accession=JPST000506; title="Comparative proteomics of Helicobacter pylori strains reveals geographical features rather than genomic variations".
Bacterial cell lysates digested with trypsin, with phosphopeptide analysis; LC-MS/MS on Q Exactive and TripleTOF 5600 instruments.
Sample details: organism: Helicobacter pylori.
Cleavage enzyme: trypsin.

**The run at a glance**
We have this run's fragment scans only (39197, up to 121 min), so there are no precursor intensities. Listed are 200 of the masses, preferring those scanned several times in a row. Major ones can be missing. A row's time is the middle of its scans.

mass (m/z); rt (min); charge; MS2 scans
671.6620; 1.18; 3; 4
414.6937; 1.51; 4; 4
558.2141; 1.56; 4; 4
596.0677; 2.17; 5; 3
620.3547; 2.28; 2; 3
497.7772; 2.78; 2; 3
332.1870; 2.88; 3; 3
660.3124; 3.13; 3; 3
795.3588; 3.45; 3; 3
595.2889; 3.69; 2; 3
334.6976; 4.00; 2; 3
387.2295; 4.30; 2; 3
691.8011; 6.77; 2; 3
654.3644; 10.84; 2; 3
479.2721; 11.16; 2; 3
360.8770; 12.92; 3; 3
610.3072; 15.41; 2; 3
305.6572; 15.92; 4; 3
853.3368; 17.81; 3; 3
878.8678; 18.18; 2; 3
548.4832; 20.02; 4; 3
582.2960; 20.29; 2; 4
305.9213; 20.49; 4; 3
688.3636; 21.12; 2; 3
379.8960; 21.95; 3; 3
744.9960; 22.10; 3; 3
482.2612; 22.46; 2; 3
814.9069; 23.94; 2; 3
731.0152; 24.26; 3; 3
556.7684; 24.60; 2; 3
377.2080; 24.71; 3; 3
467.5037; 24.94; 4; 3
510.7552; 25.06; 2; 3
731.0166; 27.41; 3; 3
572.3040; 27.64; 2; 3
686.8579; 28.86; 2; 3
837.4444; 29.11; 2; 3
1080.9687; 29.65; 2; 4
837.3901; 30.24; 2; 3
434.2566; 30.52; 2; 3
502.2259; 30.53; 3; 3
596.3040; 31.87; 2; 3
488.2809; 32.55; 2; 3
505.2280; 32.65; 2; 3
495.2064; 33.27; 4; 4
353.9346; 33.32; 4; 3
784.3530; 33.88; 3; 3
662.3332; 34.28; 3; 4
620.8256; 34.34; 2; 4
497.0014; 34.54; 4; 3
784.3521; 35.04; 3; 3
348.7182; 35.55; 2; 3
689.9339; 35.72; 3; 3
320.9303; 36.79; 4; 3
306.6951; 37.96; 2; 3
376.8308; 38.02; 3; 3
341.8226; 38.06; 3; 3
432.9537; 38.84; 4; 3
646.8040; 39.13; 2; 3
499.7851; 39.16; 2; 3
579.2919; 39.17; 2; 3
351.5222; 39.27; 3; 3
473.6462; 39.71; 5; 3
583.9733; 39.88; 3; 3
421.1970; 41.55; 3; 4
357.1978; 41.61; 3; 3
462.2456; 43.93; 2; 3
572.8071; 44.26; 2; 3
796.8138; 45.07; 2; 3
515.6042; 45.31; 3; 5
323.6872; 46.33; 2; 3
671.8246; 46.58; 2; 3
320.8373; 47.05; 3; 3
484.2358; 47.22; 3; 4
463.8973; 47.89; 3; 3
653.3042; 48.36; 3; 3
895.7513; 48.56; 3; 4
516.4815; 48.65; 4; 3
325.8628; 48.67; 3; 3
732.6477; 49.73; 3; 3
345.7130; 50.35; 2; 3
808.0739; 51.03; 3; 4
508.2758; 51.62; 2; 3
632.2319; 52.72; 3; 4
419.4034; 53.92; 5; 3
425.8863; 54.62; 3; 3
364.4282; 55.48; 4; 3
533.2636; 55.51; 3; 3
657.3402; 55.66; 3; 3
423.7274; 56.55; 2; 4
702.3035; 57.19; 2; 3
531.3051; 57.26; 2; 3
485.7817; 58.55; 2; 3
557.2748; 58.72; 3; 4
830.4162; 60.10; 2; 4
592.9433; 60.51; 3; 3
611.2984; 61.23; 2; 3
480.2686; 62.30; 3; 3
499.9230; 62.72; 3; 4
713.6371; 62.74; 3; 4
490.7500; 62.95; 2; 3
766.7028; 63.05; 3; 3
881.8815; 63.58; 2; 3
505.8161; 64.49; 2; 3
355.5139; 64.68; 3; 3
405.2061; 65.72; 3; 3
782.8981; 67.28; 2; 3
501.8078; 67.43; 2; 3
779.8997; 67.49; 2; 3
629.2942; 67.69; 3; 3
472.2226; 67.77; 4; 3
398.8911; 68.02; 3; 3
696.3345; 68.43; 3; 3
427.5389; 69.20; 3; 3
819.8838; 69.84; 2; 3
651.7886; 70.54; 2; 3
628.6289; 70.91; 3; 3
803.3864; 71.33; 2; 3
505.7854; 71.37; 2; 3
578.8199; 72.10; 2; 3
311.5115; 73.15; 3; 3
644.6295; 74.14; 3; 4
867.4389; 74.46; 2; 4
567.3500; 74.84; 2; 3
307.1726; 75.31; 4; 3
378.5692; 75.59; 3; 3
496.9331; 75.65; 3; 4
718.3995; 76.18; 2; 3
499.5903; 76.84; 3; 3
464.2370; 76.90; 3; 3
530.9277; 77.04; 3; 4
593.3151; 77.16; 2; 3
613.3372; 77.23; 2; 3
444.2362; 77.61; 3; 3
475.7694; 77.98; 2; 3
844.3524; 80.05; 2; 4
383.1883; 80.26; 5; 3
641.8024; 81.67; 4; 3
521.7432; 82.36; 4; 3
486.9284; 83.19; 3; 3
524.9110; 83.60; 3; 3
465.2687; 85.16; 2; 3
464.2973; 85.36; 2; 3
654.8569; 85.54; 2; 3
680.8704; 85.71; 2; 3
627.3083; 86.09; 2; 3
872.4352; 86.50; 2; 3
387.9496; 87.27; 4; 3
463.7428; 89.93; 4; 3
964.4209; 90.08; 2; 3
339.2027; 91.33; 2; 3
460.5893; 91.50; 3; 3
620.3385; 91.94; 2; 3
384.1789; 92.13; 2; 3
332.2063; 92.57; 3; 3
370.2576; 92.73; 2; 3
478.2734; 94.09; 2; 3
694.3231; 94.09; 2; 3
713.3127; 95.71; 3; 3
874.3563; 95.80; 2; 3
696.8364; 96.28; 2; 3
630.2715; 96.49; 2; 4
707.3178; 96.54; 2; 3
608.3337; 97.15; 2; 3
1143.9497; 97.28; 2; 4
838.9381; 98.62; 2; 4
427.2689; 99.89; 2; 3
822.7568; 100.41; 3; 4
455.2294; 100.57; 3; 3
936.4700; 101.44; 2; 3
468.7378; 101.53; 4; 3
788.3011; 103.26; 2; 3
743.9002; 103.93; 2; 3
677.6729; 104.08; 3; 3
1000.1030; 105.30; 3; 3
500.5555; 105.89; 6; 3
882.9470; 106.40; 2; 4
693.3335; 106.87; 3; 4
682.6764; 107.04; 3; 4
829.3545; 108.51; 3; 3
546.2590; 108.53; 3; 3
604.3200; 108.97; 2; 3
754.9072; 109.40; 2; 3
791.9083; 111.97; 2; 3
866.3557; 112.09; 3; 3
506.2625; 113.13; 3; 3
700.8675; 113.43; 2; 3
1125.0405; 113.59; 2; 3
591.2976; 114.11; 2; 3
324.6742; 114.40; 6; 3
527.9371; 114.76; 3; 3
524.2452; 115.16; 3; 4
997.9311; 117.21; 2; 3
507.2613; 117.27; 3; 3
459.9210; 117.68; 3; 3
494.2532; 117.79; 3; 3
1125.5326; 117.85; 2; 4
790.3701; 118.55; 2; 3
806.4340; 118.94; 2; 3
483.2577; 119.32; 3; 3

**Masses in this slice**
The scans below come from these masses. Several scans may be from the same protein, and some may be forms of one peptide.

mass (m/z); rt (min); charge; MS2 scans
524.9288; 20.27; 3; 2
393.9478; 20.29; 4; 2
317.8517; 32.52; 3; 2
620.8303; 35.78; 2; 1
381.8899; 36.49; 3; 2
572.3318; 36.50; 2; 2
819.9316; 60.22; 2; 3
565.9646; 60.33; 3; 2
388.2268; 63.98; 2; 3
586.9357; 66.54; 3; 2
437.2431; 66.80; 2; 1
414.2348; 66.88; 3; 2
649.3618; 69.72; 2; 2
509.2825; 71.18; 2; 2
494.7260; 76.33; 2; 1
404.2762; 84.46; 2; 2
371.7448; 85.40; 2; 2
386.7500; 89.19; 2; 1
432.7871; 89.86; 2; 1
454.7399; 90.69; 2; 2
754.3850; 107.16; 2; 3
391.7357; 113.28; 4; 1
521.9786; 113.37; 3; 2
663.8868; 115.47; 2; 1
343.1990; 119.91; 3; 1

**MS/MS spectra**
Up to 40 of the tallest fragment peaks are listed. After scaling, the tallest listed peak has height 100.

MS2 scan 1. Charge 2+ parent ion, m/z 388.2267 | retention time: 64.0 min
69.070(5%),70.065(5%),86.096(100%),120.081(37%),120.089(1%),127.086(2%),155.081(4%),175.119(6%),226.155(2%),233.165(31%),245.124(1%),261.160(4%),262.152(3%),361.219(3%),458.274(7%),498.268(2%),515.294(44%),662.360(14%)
Matched peaks: y(1) +R = 175.12; y(2) +S = 262.15; y(3) +V = 361.22; y(4) +P = 458.27; y(5) +G = 515.29; y(6) +F = 662.36; b(2) +IF = 261.16; y(2)-NH3 = 245.12; y(5)-NH3 = 498.27; a(2) = 233.17; internal-GP-CO = 127.09; internal-GP = 155.08; immonium P = 70.07; immonium L/I = 86.10; immonium F = 120.08
Likeliest peptide: IFGPVSR
Confidence: almost certain, 99%
Source protein: Large ribosomal subunit protein uL14 (rplN, P56039)

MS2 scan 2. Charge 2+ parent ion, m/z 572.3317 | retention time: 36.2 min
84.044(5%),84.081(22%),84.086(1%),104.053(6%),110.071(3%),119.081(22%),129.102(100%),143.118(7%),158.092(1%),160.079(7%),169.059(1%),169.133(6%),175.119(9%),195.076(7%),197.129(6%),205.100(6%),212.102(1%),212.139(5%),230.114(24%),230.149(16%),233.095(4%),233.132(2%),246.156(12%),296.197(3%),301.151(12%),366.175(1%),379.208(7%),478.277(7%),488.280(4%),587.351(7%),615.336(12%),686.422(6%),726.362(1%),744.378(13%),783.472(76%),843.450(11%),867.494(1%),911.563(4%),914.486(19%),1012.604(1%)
Matched peaks: y(1) +R = 175.12; y(2) +A = 246.16; y(4) +IE = 488.28; y(5) +V = 587.35; y(6) +V = 686.42; y(7) +P = 783.47; y(8) +K = 911.56; b(2) +MT = 233.10; y(1)-NH3 = 158.09; a(2) = 205.10; internal-PVV = 296.20; immonium E-H2O = 84.04; immonium K-NH3 = 84.08; immonium M = 104.05
Likeliest peptide: MTKPVVIEAR
Confidence: almost certain, 99%
Source protein: SPOR domain-containing protein (F7218_00255, A0A7K1NY59)

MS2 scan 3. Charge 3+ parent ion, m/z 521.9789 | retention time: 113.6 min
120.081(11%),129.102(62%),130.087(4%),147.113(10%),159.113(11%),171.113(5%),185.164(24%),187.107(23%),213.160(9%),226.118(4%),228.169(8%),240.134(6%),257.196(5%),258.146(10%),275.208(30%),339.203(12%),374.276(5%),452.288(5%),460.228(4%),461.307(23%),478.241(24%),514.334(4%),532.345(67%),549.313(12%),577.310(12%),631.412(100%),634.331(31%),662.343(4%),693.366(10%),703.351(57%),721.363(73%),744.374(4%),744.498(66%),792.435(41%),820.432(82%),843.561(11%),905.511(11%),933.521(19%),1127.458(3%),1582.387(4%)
Matched peaks: y(1) +K = 147.11; y(2) +K = 275.21; y(3) +V = 374.28; y(4) +S = 461.31; y(5) +A = 532.35; y(6) +V = 631.41; y(7) +I = 744.50; y(8) +V = 843.56; b(4) = 478.24; b(5) +V = 577.31; b(6) +G = 634.33; b(7) +S = 721.36; b(8) +V = 820.43; b(9) +I = 933.52; y(1)-H2O = 129.10; y(1)-NH3 = 130.09; y(2)-H2O = 257.20; y(5)-H2O = 514.33; b(4)-H2O = 460.23; b(7)-H2O = 703.35; a(5) = 549.31; a(7) = 693.37; a(8) = 792.44; internal-SV-CO = 159.11; internal-VA = 171.11; internal-VI-CO = 185.16; internal-SV = 187.11; internal-VI = 213.16; internal-VK = 228.17; internal-ASV-H2O = 240.13; internal-ASV = 258.15
Likeliest peptide: RYASVGSVIVASVKK
Confidence: almost certain, 99%
Source protein: Large ribosomal subunit protein uL14 (rplN, P56039)

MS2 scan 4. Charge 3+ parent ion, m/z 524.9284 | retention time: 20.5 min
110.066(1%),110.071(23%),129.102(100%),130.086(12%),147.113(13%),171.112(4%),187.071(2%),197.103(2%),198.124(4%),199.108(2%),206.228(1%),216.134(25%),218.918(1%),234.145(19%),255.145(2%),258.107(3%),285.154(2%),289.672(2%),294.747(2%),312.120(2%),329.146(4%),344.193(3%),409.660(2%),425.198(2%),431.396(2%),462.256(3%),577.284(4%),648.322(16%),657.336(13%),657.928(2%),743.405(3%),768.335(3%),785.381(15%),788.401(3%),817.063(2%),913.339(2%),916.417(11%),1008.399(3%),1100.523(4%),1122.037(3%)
Matched peaks: y(1) +K = 147.11; y(2) +S = 234.15; y(4) +EV = 462.26; y(5) +D = 577.28; y(6) +A = 648.32; y(7) +H = 785.38; y(8) +M = 916.42; b(2) +SK = 216.13; b(3) +Q = 344.19; b(7) = 788.40; y(1)-H2O = 129.10; y(1)-NH3 = 130.09; b(2)-H2O = 198.12; b(2)-NH3 = 199.11; internal-AD = 187.07; internal-QE = 258.11; internal-QEA = 329.15; immonium H = 110.07
Likeliest peptide: SKQEALMHADEVSK
Confidence: almost certain, 99%
Source protein: SPOR domain-containing protein (F7218_00255, A0A7K1NY59)

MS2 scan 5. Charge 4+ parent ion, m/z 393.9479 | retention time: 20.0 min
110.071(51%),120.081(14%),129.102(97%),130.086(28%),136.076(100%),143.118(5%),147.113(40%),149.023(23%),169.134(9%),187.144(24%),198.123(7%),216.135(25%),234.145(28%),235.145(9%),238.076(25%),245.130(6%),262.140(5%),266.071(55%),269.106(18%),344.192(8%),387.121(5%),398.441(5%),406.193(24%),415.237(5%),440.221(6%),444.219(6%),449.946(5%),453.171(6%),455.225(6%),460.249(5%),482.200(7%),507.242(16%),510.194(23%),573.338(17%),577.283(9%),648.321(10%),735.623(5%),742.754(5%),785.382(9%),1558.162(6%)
The same neutral mass as scan 4, at another charge. The peaks in common include that scan's b(2), b(3), y(1), y(2), y(5), y(6) and y(7).
Matched peaks: y(1) +K = 147.11; y(2) +S = 234.15; y(5) +DEV = 577.28; y(6) +A = 648.32; y(7) +H = 785.38; b(2) +SK = 216.14; b(3) +Q = 344.19; y(1)-H2O = 129.10; y(1)-NH3 = 130.09; b(2)-H2O = 198.12; b(4)-H2O = 455.23; internal-HADE = 453.17; immonium H = 110.07
Likeliest peptide: SKQEALMHADEVSK
Confidence: almost certain, 99%
Source protein: SPOR domain-containing protein (F7218_00255, A0A7K1NY59)

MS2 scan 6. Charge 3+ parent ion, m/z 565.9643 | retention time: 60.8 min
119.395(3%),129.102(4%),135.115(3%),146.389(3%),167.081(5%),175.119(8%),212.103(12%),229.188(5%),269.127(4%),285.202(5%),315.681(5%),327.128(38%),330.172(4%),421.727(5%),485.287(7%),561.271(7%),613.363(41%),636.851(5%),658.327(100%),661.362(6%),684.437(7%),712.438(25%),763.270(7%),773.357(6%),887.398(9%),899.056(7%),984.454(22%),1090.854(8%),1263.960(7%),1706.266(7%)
Matched peaks: y(1) +R = 175.12; y(5) = 561.27; y(6) +P = 658.33; y(7) +D = 773.36; y(8) +N = 887.40; y(9) +P = 984.45; b(3) +[Carbamidomethyl]-KGS = 330.17; b(6) +VIA = 613.36; b(7) +V = 712.44; a(7) = 684.44; internal-PN = 212.10; internal-PND = 327.13
Likeliest peptide: [Carbamidomethyl]-KGSVIAVPNDPSNQGR
Confidence: about even, 50%
Could also be: K[Carbamidomethyl]GSVIAVPNDPSNQGR [less likely, 5%]
Source protein: Lipoprotein (HGK51_07690, A0ABD7CEP2), if the peptide is right

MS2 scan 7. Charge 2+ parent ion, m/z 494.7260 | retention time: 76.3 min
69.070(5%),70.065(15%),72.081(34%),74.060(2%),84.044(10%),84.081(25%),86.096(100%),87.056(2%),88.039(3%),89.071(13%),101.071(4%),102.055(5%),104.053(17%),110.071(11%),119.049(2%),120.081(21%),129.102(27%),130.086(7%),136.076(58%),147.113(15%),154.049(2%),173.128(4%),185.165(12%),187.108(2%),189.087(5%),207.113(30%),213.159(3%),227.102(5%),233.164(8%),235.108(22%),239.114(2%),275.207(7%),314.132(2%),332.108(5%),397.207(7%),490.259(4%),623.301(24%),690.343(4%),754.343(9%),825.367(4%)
Matched peaks: y(1) +K = 147.11; y(3) +SY = 397.21; y(5) +PE = 623.30; y(6) +M = 754.34; b(2) +YA = 235.11; y(1)-H2O = 129.10; y(1)-NH3 = 130.09; a(2) = 207.11; internal-PES = 314.13; immonium P = 70.07; immonium E-H2O = 84.04; immonium K-NH3 = 84.08; immonium E = 102.06; immonium M = 104.05; immonium Y = 136.08
Likeliest peptide: YAMPESYK
Confidence: almost certain, 99%
Source protein: Flavin-dependent thymidylate synthase (thyX, O26061)

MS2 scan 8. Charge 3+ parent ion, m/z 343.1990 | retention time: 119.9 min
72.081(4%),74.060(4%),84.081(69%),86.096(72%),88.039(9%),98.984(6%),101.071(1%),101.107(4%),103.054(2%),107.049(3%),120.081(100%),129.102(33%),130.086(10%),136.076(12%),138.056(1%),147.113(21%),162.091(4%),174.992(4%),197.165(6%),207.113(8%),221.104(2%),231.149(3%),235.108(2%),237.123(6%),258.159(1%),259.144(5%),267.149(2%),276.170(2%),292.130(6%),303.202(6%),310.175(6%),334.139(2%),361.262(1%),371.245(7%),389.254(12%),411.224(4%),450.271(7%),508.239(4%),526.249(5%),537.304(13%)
Matched peaks: y(1) +K = 147.11; y(1)^2 = 74.06; y(2) +Y = 310.18; y(3) +T = 411.22; y(4) +D = 526.25; b(2) +KF = 276.17; b(3) +I = 389.25; y(1)-H2O = 129.10; y(1)-NH3 = 130.09; y(4)-H2O = 508.24; b(2)-H2O = 258.16; b(2)-NH3 = 259.14; b(3)-H2O = 371.25; a(1) = 101.11; a(3) = 361.26; immonium K-NH3 = 84.08; immonium L/I = 86.10; immonium D = 88.04; immonium F = 120.08; immonium Y = 136.08
Likeliest peptide: KFILDTYK
Confidence: almost certain, 99%
Source protein: Lipoprotein (HGK51_07690, A0ABD7CEP2)

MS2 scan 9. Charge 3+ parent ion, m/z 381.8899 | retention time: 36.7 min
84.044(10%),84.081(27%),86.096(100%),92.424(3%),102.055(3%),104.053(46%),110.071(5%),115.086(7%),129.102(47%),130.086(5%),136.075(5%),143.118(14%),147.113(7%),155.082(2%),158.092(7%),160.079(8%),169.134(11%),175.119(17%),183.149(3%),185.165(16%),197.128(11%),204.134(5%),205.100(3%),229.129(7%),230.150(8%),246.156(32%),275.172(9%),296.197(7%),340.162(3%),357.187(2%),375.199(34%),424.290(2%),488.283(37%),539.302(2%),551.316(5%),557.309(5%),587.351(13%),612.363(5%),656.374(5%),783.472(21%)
The same neutral mass as scan 2, in a different charge state. Shared peaks include scan 2's y(1), y(2), y(4), y(5) and y(7).
Matched peaks: y(1) +R = 175.12; y(2) +A = 246.16; y(3) +E = 375.20; y(4) +I = 488.28; y(5) +V = 587.35; y(7) +PV = 783.47; b(5) = 557.31; b(6) +V = 656.37; y(1)-NH3 = 158.09; y(2)-NH3 = 229.13; y(3)-H2O = 357.19; b(5)-H2O = 539.30; a(2) = 205.10; internal-PV-CO = 169.13; internal-PV = 197.13; internal-TK = 230.15; internal-PVV = 296.20; internal-KPVV = 424.29; immonium E-H2O = 84.04; immonium K-NH3 = 84.08; immonium L/I = 86.10; immonium E = 102.06; immonium M = 104.05
Likeliest peptide: MTKPVVIEAR
Confidence: almost certain, 99%
Source protein: SPOR domain-containing protein (F7218_00255, A0A7K1NY59)

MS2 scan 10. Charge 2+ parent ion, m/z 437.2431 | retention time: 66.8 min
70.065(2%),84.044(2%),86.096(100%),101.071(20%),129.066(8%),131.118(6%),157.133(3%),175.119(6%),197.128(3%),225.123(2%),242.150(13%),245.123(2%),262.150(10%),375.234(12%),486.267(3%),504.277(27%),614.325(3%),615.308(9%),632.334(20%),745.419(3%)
Matched peaks: y(1) +R = 175.12; y(2) +S = 262.15; y(3) +L = 375.23; y(4) +E = 504.28; y(5) +Q = 632.33; y(6) +L = 745.42; b(2) +GA = 129.07; b(3) +L = 242.15; y(2)-NH3 = 245.12; y(4)-H2O = 486.27; y(5)-H2O = 614.33; y(5)-NH3 = 615.31; a(2) = 101.07; immonium E-H2O = 84.04; immonium L/I = 86.10
Likeliest peptide: GALQELSR
Confidence: almost certain, 99%
Source protein: Flavin-dependent thymidylate synthase (thyX, O26061)

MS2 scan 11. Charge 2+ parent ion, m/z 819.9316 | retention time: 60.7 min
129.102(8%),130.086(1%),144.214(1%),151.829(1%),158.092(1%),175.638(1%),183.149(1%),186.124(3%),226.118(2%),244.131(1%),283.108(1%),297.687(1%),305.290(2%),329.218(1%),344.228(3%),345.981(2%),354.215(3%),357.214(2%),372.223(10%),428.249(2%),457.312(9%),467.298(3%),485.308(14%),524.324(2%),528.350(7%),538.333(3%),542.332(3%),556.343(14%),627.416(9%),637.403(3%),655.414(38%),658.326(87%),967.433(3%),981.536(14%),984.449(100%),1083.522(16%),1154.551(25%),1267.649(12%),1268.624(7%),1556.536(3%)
Matched peaks: y(6) = 658.33; y(9) +PND = 984.45; y(10) +V = 1083.52; y(11) +A = 1154.55; y(12) +I = 1267.65; b(2) +KG = 186.12; b(4) +SV = 372.22; b(5) +I = 485.31; b(6) +A = 556.34; b(7) +V = 655.41; b(10) +PND = 981.54; y(1)-NH3 = 158.09; b(4)-H2O = 354.22; b(5)-H2O = 467.30; b(6)-H2O = 538.33; b(7)-H2O = 637.40; a(4) = 344.23; a(5) = 457.31; a(6) = 528.35; a(7) = 627.42; internal-GSV-H2O = 226.12; internal-GSV = 244.13; internal-GSVI = 357.21
Likeliest peptide: KGSVIAVPNDPSNQGR
Confidence: highly likely, 90%
Source protein: Lipoprotein (HGK51_07690, A0ABD7CEP2)

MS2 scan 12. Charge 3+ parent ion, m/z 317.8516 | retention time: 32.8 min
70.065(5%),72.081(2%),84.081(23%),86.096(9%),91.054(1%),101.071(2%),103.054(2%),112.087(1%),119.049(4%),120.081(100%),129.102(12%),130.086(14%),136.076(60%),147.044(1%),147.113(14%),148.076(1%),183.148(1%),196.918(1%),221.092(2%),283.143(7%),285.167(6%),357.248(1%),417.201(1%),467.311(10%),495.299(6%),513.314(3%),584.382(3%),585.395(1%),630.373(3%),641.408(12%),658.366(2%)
Matched peaks: y(1) +K = 147.11; y(3) +PL = 357.25; y(5) +AR = 584.38; y(6) +G = 641.41; y(1)-H2O = 129.10; y(1)-NH3 = 130.09; a(2) = 283.14; internal-YG = 221.09; internal-GAR = 285.17; immonium P = 70.07; immonium K-NH3 = 84.08; immonium L/I = 86.10; immonium R-NH3 = 112.09; immonium F = 120.08; immonium Y = 136.08
Likeliest peptide: FYGARPLK
Confidence: highly likely, 95%
Source protein: Chaperone protein ClpB (clpB, P71404)

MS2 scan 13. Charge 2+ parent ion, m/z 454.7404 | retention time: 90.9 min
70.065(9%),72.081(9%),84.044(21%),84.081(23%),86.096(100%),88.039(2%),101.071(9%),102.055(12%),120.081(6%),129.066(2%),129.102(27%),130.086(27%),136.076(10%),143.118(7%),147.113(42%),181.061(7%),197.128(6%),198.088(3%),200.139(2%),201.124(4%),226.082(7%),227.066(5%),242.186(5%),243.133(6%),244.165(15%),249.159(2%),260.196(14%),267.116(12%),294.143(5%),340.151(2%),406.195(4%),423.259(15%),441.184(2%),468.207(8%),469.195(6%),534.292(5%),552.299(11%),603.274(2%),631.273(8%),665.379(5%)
Matched peaks: y(1) +K = 147.11; y(2) +L = 260.20; y(3) +Y = 423.26; y(4) +E = 552.30; y(5) +L = 665.38; y(1)-H2O = 129.10; y(1)-NH3 = 130.09; y(2)-H2O = 242.19; y(4)-H2O = 534.29; b(2)-H2O = 226.08; b(2)-NH3 = 227.07; b(3)-NH3 = 340.15; b(4)-H2O = 468.21; b(4)-NH3 = 469.20; b(5)-H2O = 631.27; a(1) = 101.07; internal-LE = 243.13; internal-LEY = 406.20; immonium E-H2O = 84.04; immonium K-NH3 = 84.08; immonium L/I = 86.10; immonium D = 88.04; immonium E = 102.06; immonium Y = 136.08
Likeliest peptide: QDLEYLK
Confidence: almost certain, 99%
Source protein: 4-hydroxy-3-methylbut-2-enyl diphosphate reductase (ispH, P65185)

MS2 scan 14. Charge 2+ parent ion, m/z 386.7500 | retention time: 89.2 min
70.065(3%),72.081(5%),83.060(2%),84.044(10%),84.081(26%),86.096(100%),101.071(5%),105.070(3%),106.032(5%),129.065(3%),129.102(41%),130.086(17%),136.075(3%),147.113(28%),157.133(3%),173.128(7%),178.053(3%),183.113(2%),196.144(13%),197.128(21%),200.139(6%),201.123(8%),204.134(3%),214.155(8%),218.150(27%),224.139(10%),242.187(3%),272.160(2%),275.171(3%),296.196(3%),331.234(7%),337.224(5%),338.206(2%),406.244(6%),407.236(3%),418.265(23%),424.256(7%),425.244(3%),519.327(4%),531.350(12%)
Matched peaks: y(1) +K = 147.11; y(2) +A = 218.15; y(3) +I = 331.23; y(4) +S = 418.27; y(5) +L = 531.35; y(1)-H2O = 129.10; y(1)-NH3 = 130.09; y(2)-H2O = 200.14; y(2)-NH3 = 201.12; b(2)-H2O = 224.14; b(3)-H2O = 337.22; b(3)-NH3 = 338.21; b(4)-H2O = 424.26; a(1) = 101.07; a(2) = 214.16; internal-SIA = 272.16; immonium Q-NH3 = 84.04; immonium K-NH3 = 84.08; immonium L/I = 86.10
Likeliest peptide: QLLSIAK
Confidence: highly likely, 95%
Source protein: 4-hydroxy-3-methylbut-2-enyl diphosphate reductase (ispH, P65185)

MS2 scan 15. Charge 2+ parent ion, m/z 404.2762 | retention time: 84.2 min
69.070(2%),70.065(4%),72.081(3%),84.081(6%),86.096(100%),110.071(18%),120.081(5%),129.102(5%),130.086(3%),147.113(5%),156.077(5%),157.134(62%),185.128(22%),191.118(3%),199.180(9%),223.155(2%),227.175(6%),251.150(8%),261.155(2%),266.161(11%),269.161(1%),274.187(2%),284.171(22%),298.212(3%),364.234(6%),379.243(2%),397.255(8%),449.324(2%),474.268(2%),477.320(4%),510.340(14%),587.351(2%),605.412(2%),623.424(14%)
Matched peaks: y(1) +K = 147.11; y(2) +H = 284.17; y(3) +L = 397.26; y(4) +L = 510.34; y(5) +I = 623.42; b(2) +AL = 185.13; b(3) +I = 298.21; y(1)-H2O = 129.10; y(1)-NH3 = 130.09; y(2)-H2O = 266.16; y(3)-H2O = 379.24; a(2) = 157.13; internal-LI-CO = 199.18; internal-LH-CO = 223.16; internal-LI = 227.18; internal-LH = 251.15; internal-LLH = 364.23; internal-ILLH = 477.32; immonium K-NH3 = 84.08; immonium L/I = 86.10; immonium H = 110.07
Likeliest peptide: ALILLHK
Confidence: about even, 60%
Could also be: ALLIIHK [less likely, 35%]
Source protein: Lipoprotein (HGK51_07690, A0ABD7CEP2)

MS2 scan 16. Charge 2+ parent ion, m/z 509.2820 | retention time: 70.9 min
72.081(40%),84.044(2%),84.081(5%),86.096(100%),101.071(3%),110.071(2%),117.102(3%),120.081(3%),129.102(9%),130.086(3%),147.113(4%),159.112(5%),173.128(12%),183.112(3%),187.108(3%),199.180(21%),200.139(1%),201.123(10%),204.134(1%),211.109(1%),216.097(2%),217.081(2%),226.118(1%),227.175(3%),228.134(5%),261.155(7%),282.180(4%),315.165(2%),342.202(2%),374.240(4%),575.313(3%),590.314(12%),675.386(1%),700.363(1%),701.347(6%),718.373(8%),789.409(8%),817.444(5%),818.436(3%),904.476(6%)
Matched peaks: y(1) +K = 147.11; y(2) +N = 261.16; y(3) +L = 374.24; y(5) +SE = 590.31; y(6) +Q = 718.37; y(7) +V = 817.44; y(8) +S = 904.48; b(2) +LS = 201.12; y(1)-H2O = 129.10; y(1)-NH3 = 130.09; y(6)-H2O = 700.36; y(6)-NH3 = 701.35; b(2)-H2O = 183.11; b(3)-H2O = 282.18; a(2) = 173.13; internal-SV-CO = 159.11; internal-SV = 187.11; internal-VQ-CO = 200.14; internal-QS = 216.10; internal-SE = 217.08; internal-VQ = 228.13; internal-SVQ = 315.17; immonium V = 72.08; immonium E-H2O = 84.04; immonium K-NH3 = 84.08; immonium L/I = 86.10; immonium Q = 101.07
Likeliest peptide: LSVQSELNK
Confidence: almost certain, 99%
Source protein: Chaperone protein ClpB (clpB, P71404)

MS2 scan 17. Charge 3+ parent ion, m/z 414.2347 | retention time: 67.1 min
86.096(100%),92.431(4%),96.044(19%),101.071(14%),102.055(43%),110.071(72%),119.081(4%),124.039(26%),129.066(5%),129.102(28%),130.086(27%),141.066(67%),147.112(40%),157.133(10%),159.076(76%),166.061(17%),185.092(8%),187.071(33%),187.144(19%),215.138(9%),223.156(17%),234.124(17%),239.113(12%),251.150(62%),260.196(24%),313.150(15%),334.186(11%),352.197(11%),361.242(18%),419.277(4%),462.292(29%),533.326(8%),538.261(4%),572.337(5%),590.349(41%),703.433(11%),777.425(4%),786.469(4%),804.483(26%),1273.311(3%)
Matched peaks: y(1) +K = 147.11; y(2) +L = 260.20; y(3) +T = 361.24; y(4) +T = 462.29; y(5) +A = 533.33; y(6) +G = 590.35; y(7) +I = 703.43; y(8) +T = 804.48; b(2) +GE = 187.07; b(5) +LHT = 538.26; y(1)-H2O = 129.10; y(1)-NH3 = 130.09; y(6)-H2O = 572.34; y(8)-H2O = 786.47; a(2) = 159.08; internal-GA-CO = 101.07; internal-GA = 129.07; internal-TI-CO = 187.14; internal-TI = 215.14; internal-LH-CO = 223.16; internal-HT = 239.11; internal-LH = 251.15; internal-LHT-H2O = 334.19; internal-LHT = 352.20; immonium L/I = 86.10; immonium E = 102.06; immonium H = 110.07
Likeliest peptide: GELHTIGATTLK
Confidence: almost certain, 99%
Source protein: Chaperone protein ClpB (clpB, P71404)

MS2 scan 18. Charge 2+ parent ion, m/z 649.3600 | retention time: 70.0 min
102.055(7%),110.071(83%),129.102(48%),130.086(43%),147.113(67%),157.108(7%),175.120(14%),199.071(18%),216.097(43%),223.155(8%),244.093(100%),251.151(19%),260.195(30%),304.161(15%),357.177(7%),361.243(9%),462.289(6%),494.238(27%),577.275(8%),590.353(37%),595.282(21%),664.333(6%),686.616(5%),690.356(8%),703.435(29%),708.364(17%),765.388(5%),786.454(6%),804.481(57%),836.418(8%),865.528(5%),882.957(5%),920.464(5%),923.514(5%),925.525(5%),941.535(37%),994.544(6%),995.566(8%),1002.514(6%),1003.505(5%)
Relative to scan 17, this peptide measures about 57.02 Da heavier. Shared peaks include that scan's y(1), y(2), y(3), y(4), y(6), y(7) and y(8). Shifted by that mass: that scan's b(2) to 244.09, b(5) to 595.28.
Matched peaks: y(1) +K = 147.11; y(2) +L = 260.20; y(3) +T = 361.24; y(4) +T = 462.29; y(6) +GA = 590.35; y(7) +I = 703.44; y(8) +T = 804.48; y(9) +H = 941.54; b(2) +[Carbamidomethyl]-GE = 244.09; b(3) +L = 357.18; b(4) +H = 494.24; b(5) +T = 595.28; b(6) +I = 708.36; b(7) +G = 765.39; b(8) +A = 836.42; y(1)-H2O = 129.10; y(1)-NH3 = 130.09; b(5)-H2O = 577.28; b(6)-H2O = 690.36; a(2) = 216.10; internal-LH-CO = 223.16; internal-LH = 251.15; immonium E = 102.06; immonium H = 110.07
Likeliest peptide: [Carbamidomethyl]-GELHTIGATTLK
Confidence: more likely than not, 65%
Could also be: GE[Carbamidomethyl]LHTIGATTLK [less likely, 5%]
Source protein: Chaperone protein ClpB (clpB, P71404), if the peptide is right

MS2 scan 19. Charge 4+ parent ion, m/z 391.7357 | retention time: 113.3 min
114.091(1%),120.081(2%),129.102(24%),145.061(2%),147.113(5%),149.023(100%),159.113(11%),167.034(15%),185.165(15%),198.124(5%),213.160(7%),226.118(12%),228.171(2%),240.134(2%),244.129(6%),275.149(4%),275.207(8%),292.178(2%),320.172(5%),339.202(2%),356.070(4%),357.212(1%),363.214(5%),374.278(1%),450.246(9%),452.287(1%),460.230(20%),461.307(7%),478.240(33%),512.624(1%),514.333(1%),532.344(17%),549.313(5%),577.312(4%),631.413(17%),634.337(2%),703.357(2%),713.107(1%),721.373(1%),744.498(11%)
The same neutral mass as scan 3, in a different charge state and at about the same time. Recurring here: scan 3's b(6), y(1), y(2), y(3), y(4), y(5), y(6) and y(7).
Matched peaks: y(1) +K = 147.11; y(2) +K = 275.21; y(3) +V = 374.28; y(4) +S = 461.31; y(5) +A = 532.34; y(6) +V = 631.41; y(7) +I = 744.50; b(2) +RY = 320.17; b(4) +AS = 478.24; b(5) +V = 577.31; b(6) +G = 634.34; y(1)-H2O = 129.10; y(5)-H2O = 514.33; b(4)-H2O = 460.23; b(7)-H2O = 703.36; a(2) = 292.18; a(3) = 363.21; a(4) = 450.25; a(5) = 549.31; internal-SVG-H2O = 226.12; internal-SVG = 244.13; internal-GSVI = 357.21
Likeliest peptide: RYASVGSVIVASVKK
Confidence: almost certain, 99%
Source protein: Large ribosomal subunit protein uL14 (rplN, P56039)

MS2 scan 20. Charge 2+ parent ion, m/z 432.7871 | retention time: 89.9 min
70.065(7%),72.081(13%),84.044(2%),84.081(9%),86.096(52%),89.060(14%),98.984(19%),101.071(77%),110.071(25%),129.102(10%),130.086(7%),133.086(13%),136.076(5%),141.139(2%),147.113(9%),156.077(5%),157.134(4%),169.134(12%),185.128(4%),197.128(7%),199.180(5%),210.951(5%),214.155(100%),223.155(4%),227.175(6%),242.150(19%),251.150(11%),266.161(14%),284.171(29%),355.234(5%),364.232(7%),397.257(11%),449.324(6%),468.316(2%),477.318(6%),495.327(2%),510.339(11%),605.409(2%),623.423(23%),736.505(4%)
Matched peaks: y(1) +K = 147.11; y(2) +H = 284.17; y(3) +L = 397.26; y(4) +L = 510.34; y(5) +I = 623.42; y(6) +L = 736.51; b(2) +[Carbamidomethyl]-AL = 242.15; b(3) +I = 355.23; b(4) +L = 468.32; y(1)-H2O = 129.10; y(1)-NH3 = 130.09; y(2)-H2O = 266.16; a(1) = 101.07; a(2) = 214.16; internal-LI-CO = 199.18; internal-LH-CO = 223.16; internal-LI = 227.18; internal-LH = 251.15; internal-LLH = 364.23; internal-ILLH = 477.32; immonium K-NH3 = 84.08; immonium L/I = 86.10; immonium H = 110.07
Likeliest peptide: [Carbamidomethyl]-ALILLHK
Confidence: more likely than not, 70%
Could also be: [Carbamidomethyl]-ALLIIHK [less likely, 15%]
Source protein: Lipoprotein (HGK51_07690, A0ABD7CEP2)

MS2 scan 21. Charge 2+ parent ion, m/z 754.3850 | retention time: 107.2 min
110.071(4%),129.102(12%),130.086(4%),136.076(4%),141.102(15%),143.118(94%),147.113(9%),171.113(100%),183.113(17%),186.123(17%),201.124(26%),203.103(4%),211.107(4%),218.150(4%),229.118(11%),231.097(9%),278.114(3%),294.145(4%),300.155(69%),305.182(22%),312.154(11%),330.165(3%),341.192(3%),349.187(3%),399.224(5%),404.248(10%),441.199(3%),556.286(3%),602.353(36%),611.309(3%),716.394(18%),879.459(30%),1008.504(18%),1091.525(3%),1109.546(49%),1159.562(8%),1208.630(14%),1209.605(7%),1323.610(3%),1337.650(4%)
Matched peaks: y(1) +K = 147.11; y(2) +A = 218.15; y(3) +S = 305.18; y(4) +V = 404.25; y(6) +PT = 602.35; y(7) +N = 716.39; y(8) +Y = 879.46; y(9) +E = 1008.50; y(10) +T = 1109.55; y(12) +EV = 1337.65; b(2) +AV = 171.11; b(3) +E = 300.16; b(4) +V = 399.22; y(1)-H2O = 129.10; y(1)-NH3 = 130.09; y(2)-NH3 = 201.12; b(6)-H2O = 611.31; a(2) = 143.12; internal-TE-CO = 203.10; internal-VE-H2O = 211.11; internal-VE = 229.12; internal-TE = 231.10; internal-YN = 278.11; internal-EVT-H2O = 312.15; internal-EVT = 330.17; immonium Y = 136.08
Likeliest peptide: AVEVTEYNPTVSAK
Confidence: almost certain, 99%
Source protein: a variant or close relative of Arginase (A0A6F8E8G8)

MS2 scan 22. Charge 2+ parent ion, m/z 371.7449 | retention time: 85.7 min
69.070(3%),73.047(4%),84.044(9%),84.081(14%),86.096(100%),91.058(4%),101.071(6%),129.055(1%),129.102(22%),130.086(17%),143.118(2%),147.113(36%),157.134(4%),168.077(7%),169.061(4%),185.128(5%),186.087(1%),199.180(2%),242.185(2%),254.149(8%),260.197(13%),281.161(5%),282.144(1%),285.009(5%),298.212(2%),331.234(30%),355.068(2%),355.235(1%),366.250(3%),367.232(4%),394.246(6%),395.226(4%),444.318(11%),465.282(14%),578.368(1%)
Matched peaks: y(1) +K = 147.11; y(2) +L = 260.20; y(3) +A = 331.23; y(4) +I = 444.32; b(2) +QG = 186.09; y(1)-H2O = 129.10; y(1)-NH3 = 130.09; y(2)-H2O = 242.19; b(2)-H2O = 168.08; b(2)-NH3 = 169.06; b(3)-H2O = 281.16; b(3)-NH3 = 282.14; b(4)-H2O = 394.25; b(4)-NH3 = 395.23; b(5)-H2O = 465.28; b(6)-H2O = 578.37; a(1) = 101.07; internal-IA-CO = 157.13; internal-IA = 185.13; internal-LIA = 298.21; internal-GLIA = 355.24; immonium Q-NH3 = 84.04; immonium K-NH3 = 84.08; immonium L/I = 86.10
Likeliest peptide: QGLIALK
Confidence: about even, 50%
Could also be: QGIIALK [about even, 50%]
Source protein: Lipoprotein (HGK51_07690, A0ABD7CEP2)

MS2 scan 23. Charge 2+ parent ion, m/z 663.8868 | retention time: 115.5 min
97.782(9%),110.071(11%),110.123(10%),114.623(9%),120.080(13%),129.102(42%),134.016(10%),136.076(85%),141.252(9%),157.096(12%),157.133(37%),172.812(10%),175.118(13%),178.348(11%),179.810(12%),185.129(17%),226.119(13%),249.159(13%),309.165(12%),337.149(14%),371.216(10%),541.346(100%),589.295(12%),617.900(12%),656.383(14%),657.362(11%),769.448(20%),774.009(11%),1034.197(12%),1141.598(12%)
Matched peaks: y(1) +R = 175.12; y(5) = 541.35; y(6) +D = 656.38; y(7) +L = 769.45; b(2) +AL = 185.13; a(2) = 157.13
Likeliest peptide: ALENKLDPVIGR isolated at M+2
Confidence: highly likely, 90%
Source protein: Chaperone protein ClpB (clpB, P71404)

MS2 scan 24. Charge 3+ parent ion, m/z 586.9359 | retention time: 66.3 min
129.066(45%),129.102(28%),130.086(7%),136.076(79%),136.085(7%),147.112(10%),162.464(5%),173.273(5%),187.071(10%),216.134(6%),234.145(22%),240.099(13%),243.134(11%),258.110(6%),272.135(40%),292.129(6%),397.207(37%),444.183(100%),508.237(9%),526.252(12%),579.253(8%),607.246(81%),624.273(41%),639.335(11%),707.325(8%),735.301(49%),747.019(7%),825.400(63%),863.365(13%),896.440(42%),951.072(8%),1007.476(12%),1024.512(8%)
Matched peaks: y(1) +K = 147.11; y(2) +S = 234.15; y(3) +Y = 397.21; y(4) +E = 526.25; y(5) +I = 639.34; y(7) +GE = 825.40; y(8) +A = 896.44; b(2) +RN[Deamidated] = 272.14; b(4) +GD = 444.18; b(5) +Y = 607.25; b(6) +Q = 735.30; b(7) +Q = 863.37; y(1)-H2O = 129.10; y(1)-NH3 = 130.09; y(2)-H2O = 216.13; y(4)-H2O = 508.24; y(9)-NH3 = 1007.48; a(5) = 579.25; internal-AG = 129.07; internal-GE = 187.07; internal-AGE-H2O = 240.10; internal-EI = 243.13; internal-AGE = 258.11; internal-YQ = 292.13; immonium Y = 136.08
Likeliest peptide: RN[Deamidated]GDYQQAGEIEYSK
Confidence: almost certain, 98%
Source protein: Chaperone protein ClpB (clpB, P71404)

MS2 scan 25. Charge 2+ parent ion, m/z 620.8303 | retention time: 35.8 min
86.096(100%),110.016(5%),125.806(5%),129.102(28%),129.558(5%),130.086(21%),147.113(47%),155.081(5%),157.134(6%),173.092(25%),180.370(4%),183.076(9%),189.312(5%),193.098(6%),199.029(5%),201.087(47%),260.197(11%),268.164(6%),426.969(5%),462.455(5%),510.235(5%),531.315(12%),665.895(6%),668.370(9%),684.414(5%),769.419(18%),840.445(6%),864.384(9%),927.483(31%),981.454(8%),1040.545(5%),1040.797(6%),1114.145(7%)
Matched peaks: y(1) +K = 147.11; y(2) +I = 260.20; y(5) +GDV = 531.32; y(6) +H = 668.37; y(7) +T = 769.42; y(8) +A = 840.45; y(9) +S = 927.48; b(2) +EA = 201.09; b(10) = 981.45; y(1)-H2O = 129.10; y(1)-NH3 = 130.09; b(2)-H2O = 183.08; b(9)-H2O = 864.38; a(2) = 173.09; immonium L/I = 86.10
Likeliest peptide: EALSATHGDVIK
Confidence: almost certain, 99%
Source protein: Arginase (A0A6F8E8G8)

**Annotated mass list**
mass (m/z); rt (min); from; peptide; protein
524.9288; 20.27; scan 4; SKQEALMHADEVSK; SPOR domain-containing protein (A0A7K1NY59)
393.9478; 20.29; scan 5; SKQEALMHADEVSK; SPOR domain-containing protein (A0A7K1NY59)
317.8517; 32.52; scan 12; FYGARPLK; clpB
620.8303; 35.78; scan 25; EALSATHGDVIK; Arginase (A0A6F8E8G8)
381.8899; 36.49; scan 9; MTKPVVIEAR; SPOR domain-containing protein (A0A7K1NY59)
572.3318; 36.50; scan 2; MTKPVVIEAR; SPOR domain-containing protein (A0A7K1NY59)
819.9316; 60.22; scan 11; KGSVIAVPNDPSNQGR; Lipoprotein (A0ABD7CEP2)
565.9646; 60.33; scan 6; [Carbamidomethyl]-KGSVIAVPNDPSNQGR (uncertain); Lipoprotein (A0ABD7CEP2), if the peptide is right
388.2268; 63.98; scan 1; IFGPVSR; rplN
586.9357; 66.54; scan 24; RN[Deamidated]GDYQQAGEIEYSK; clpB
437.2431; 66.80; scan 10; GALQELSR; thyX
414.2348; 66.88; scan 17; GELHTIGATTLK; clpB
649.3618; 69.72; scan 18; [Carbamidomethyl]-GELHTIGATTLK (uncertain); clpB, if the peptide is right
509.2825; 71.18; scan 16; LSVQSELNK; clpB
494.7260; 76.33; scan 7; YAMPESYK; thyX
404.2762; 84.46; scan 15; ALILLHK (I or L uncertain); Lipoprotein (A0ABD7CEP2)
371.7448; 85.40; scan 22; QGLIALK (I or L uncertain); Lipoprotein (A0ABD7CEP2)
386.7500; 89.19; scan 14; QLLSIAK; ispH
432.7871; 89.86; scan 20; [Carbamidomethyl]-ALILLHK (I or L uncertain); Lipoprotein (A0ABD7CEP2)
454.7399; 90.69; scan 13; QDLEYLK; ispH
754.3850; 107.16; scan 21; AVEVTEYNPTVSAK; a variant or close relative of Arginase (A0A6F8E8G8)
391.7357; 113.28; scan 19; RYASVGSVIVASVKK; rplN
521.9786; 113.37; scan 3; RYASVGSVIVASVKK; rplN
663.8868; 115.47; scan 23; ALENKLDPVIGR isolated at M+2; clpB
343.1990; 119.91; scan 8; KFILDTYK; Lipoprotein (A0ABD7CEP2)

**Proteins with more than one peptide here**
- Scans 1, 3 and 19: 2 peptides of Large ribosomal subunit protein uL14 (rplN, P56039). These scans cover residues 31-45 and 98-104 of its 122 residues.
- Scans 2, 4, 5 and 9: 2 peptides of SPOR domain-containing protein (F7218_00255, A0A7K1NY59). These scans cover residues 245-258 and 260-269 of its 269 residues.
- Scans 7 and 10: 2 peptides of Flavin-dependent thymidylate synthase (thyX, O26061). These scans cover residues 67-74 and 148-155 of its 208 residues.
- Scans 8, 11, 15, 20 and 22: 4 peptides of Lipoprotein (HGK51_07690, A0ABD7CEP2). These scans cover residues 134-163 and 257-264 of its 271 residues. Scan 6 may belong here too.
- Scans 12, 16, 17, 23 and 24: 5 peptides of Chaperone protein ClpB (clpB, P71404). These scans cover residues 63-71, 170-181, 303-314, 488-502 and 809-816 of its 856 residues. Scan 18 may belong here too.
- Scans 13 and 14: 2 peptides of 4-hydroxy-3-methylbut-2-enyl diphosphate reductase (ispH, P65185). These scans cover residues 75-81 and 219-225 of its 274 residues.
- Scans 21 and 25: 2 peptides of Arginase (A0A6F8E8G8) or of its close relatives.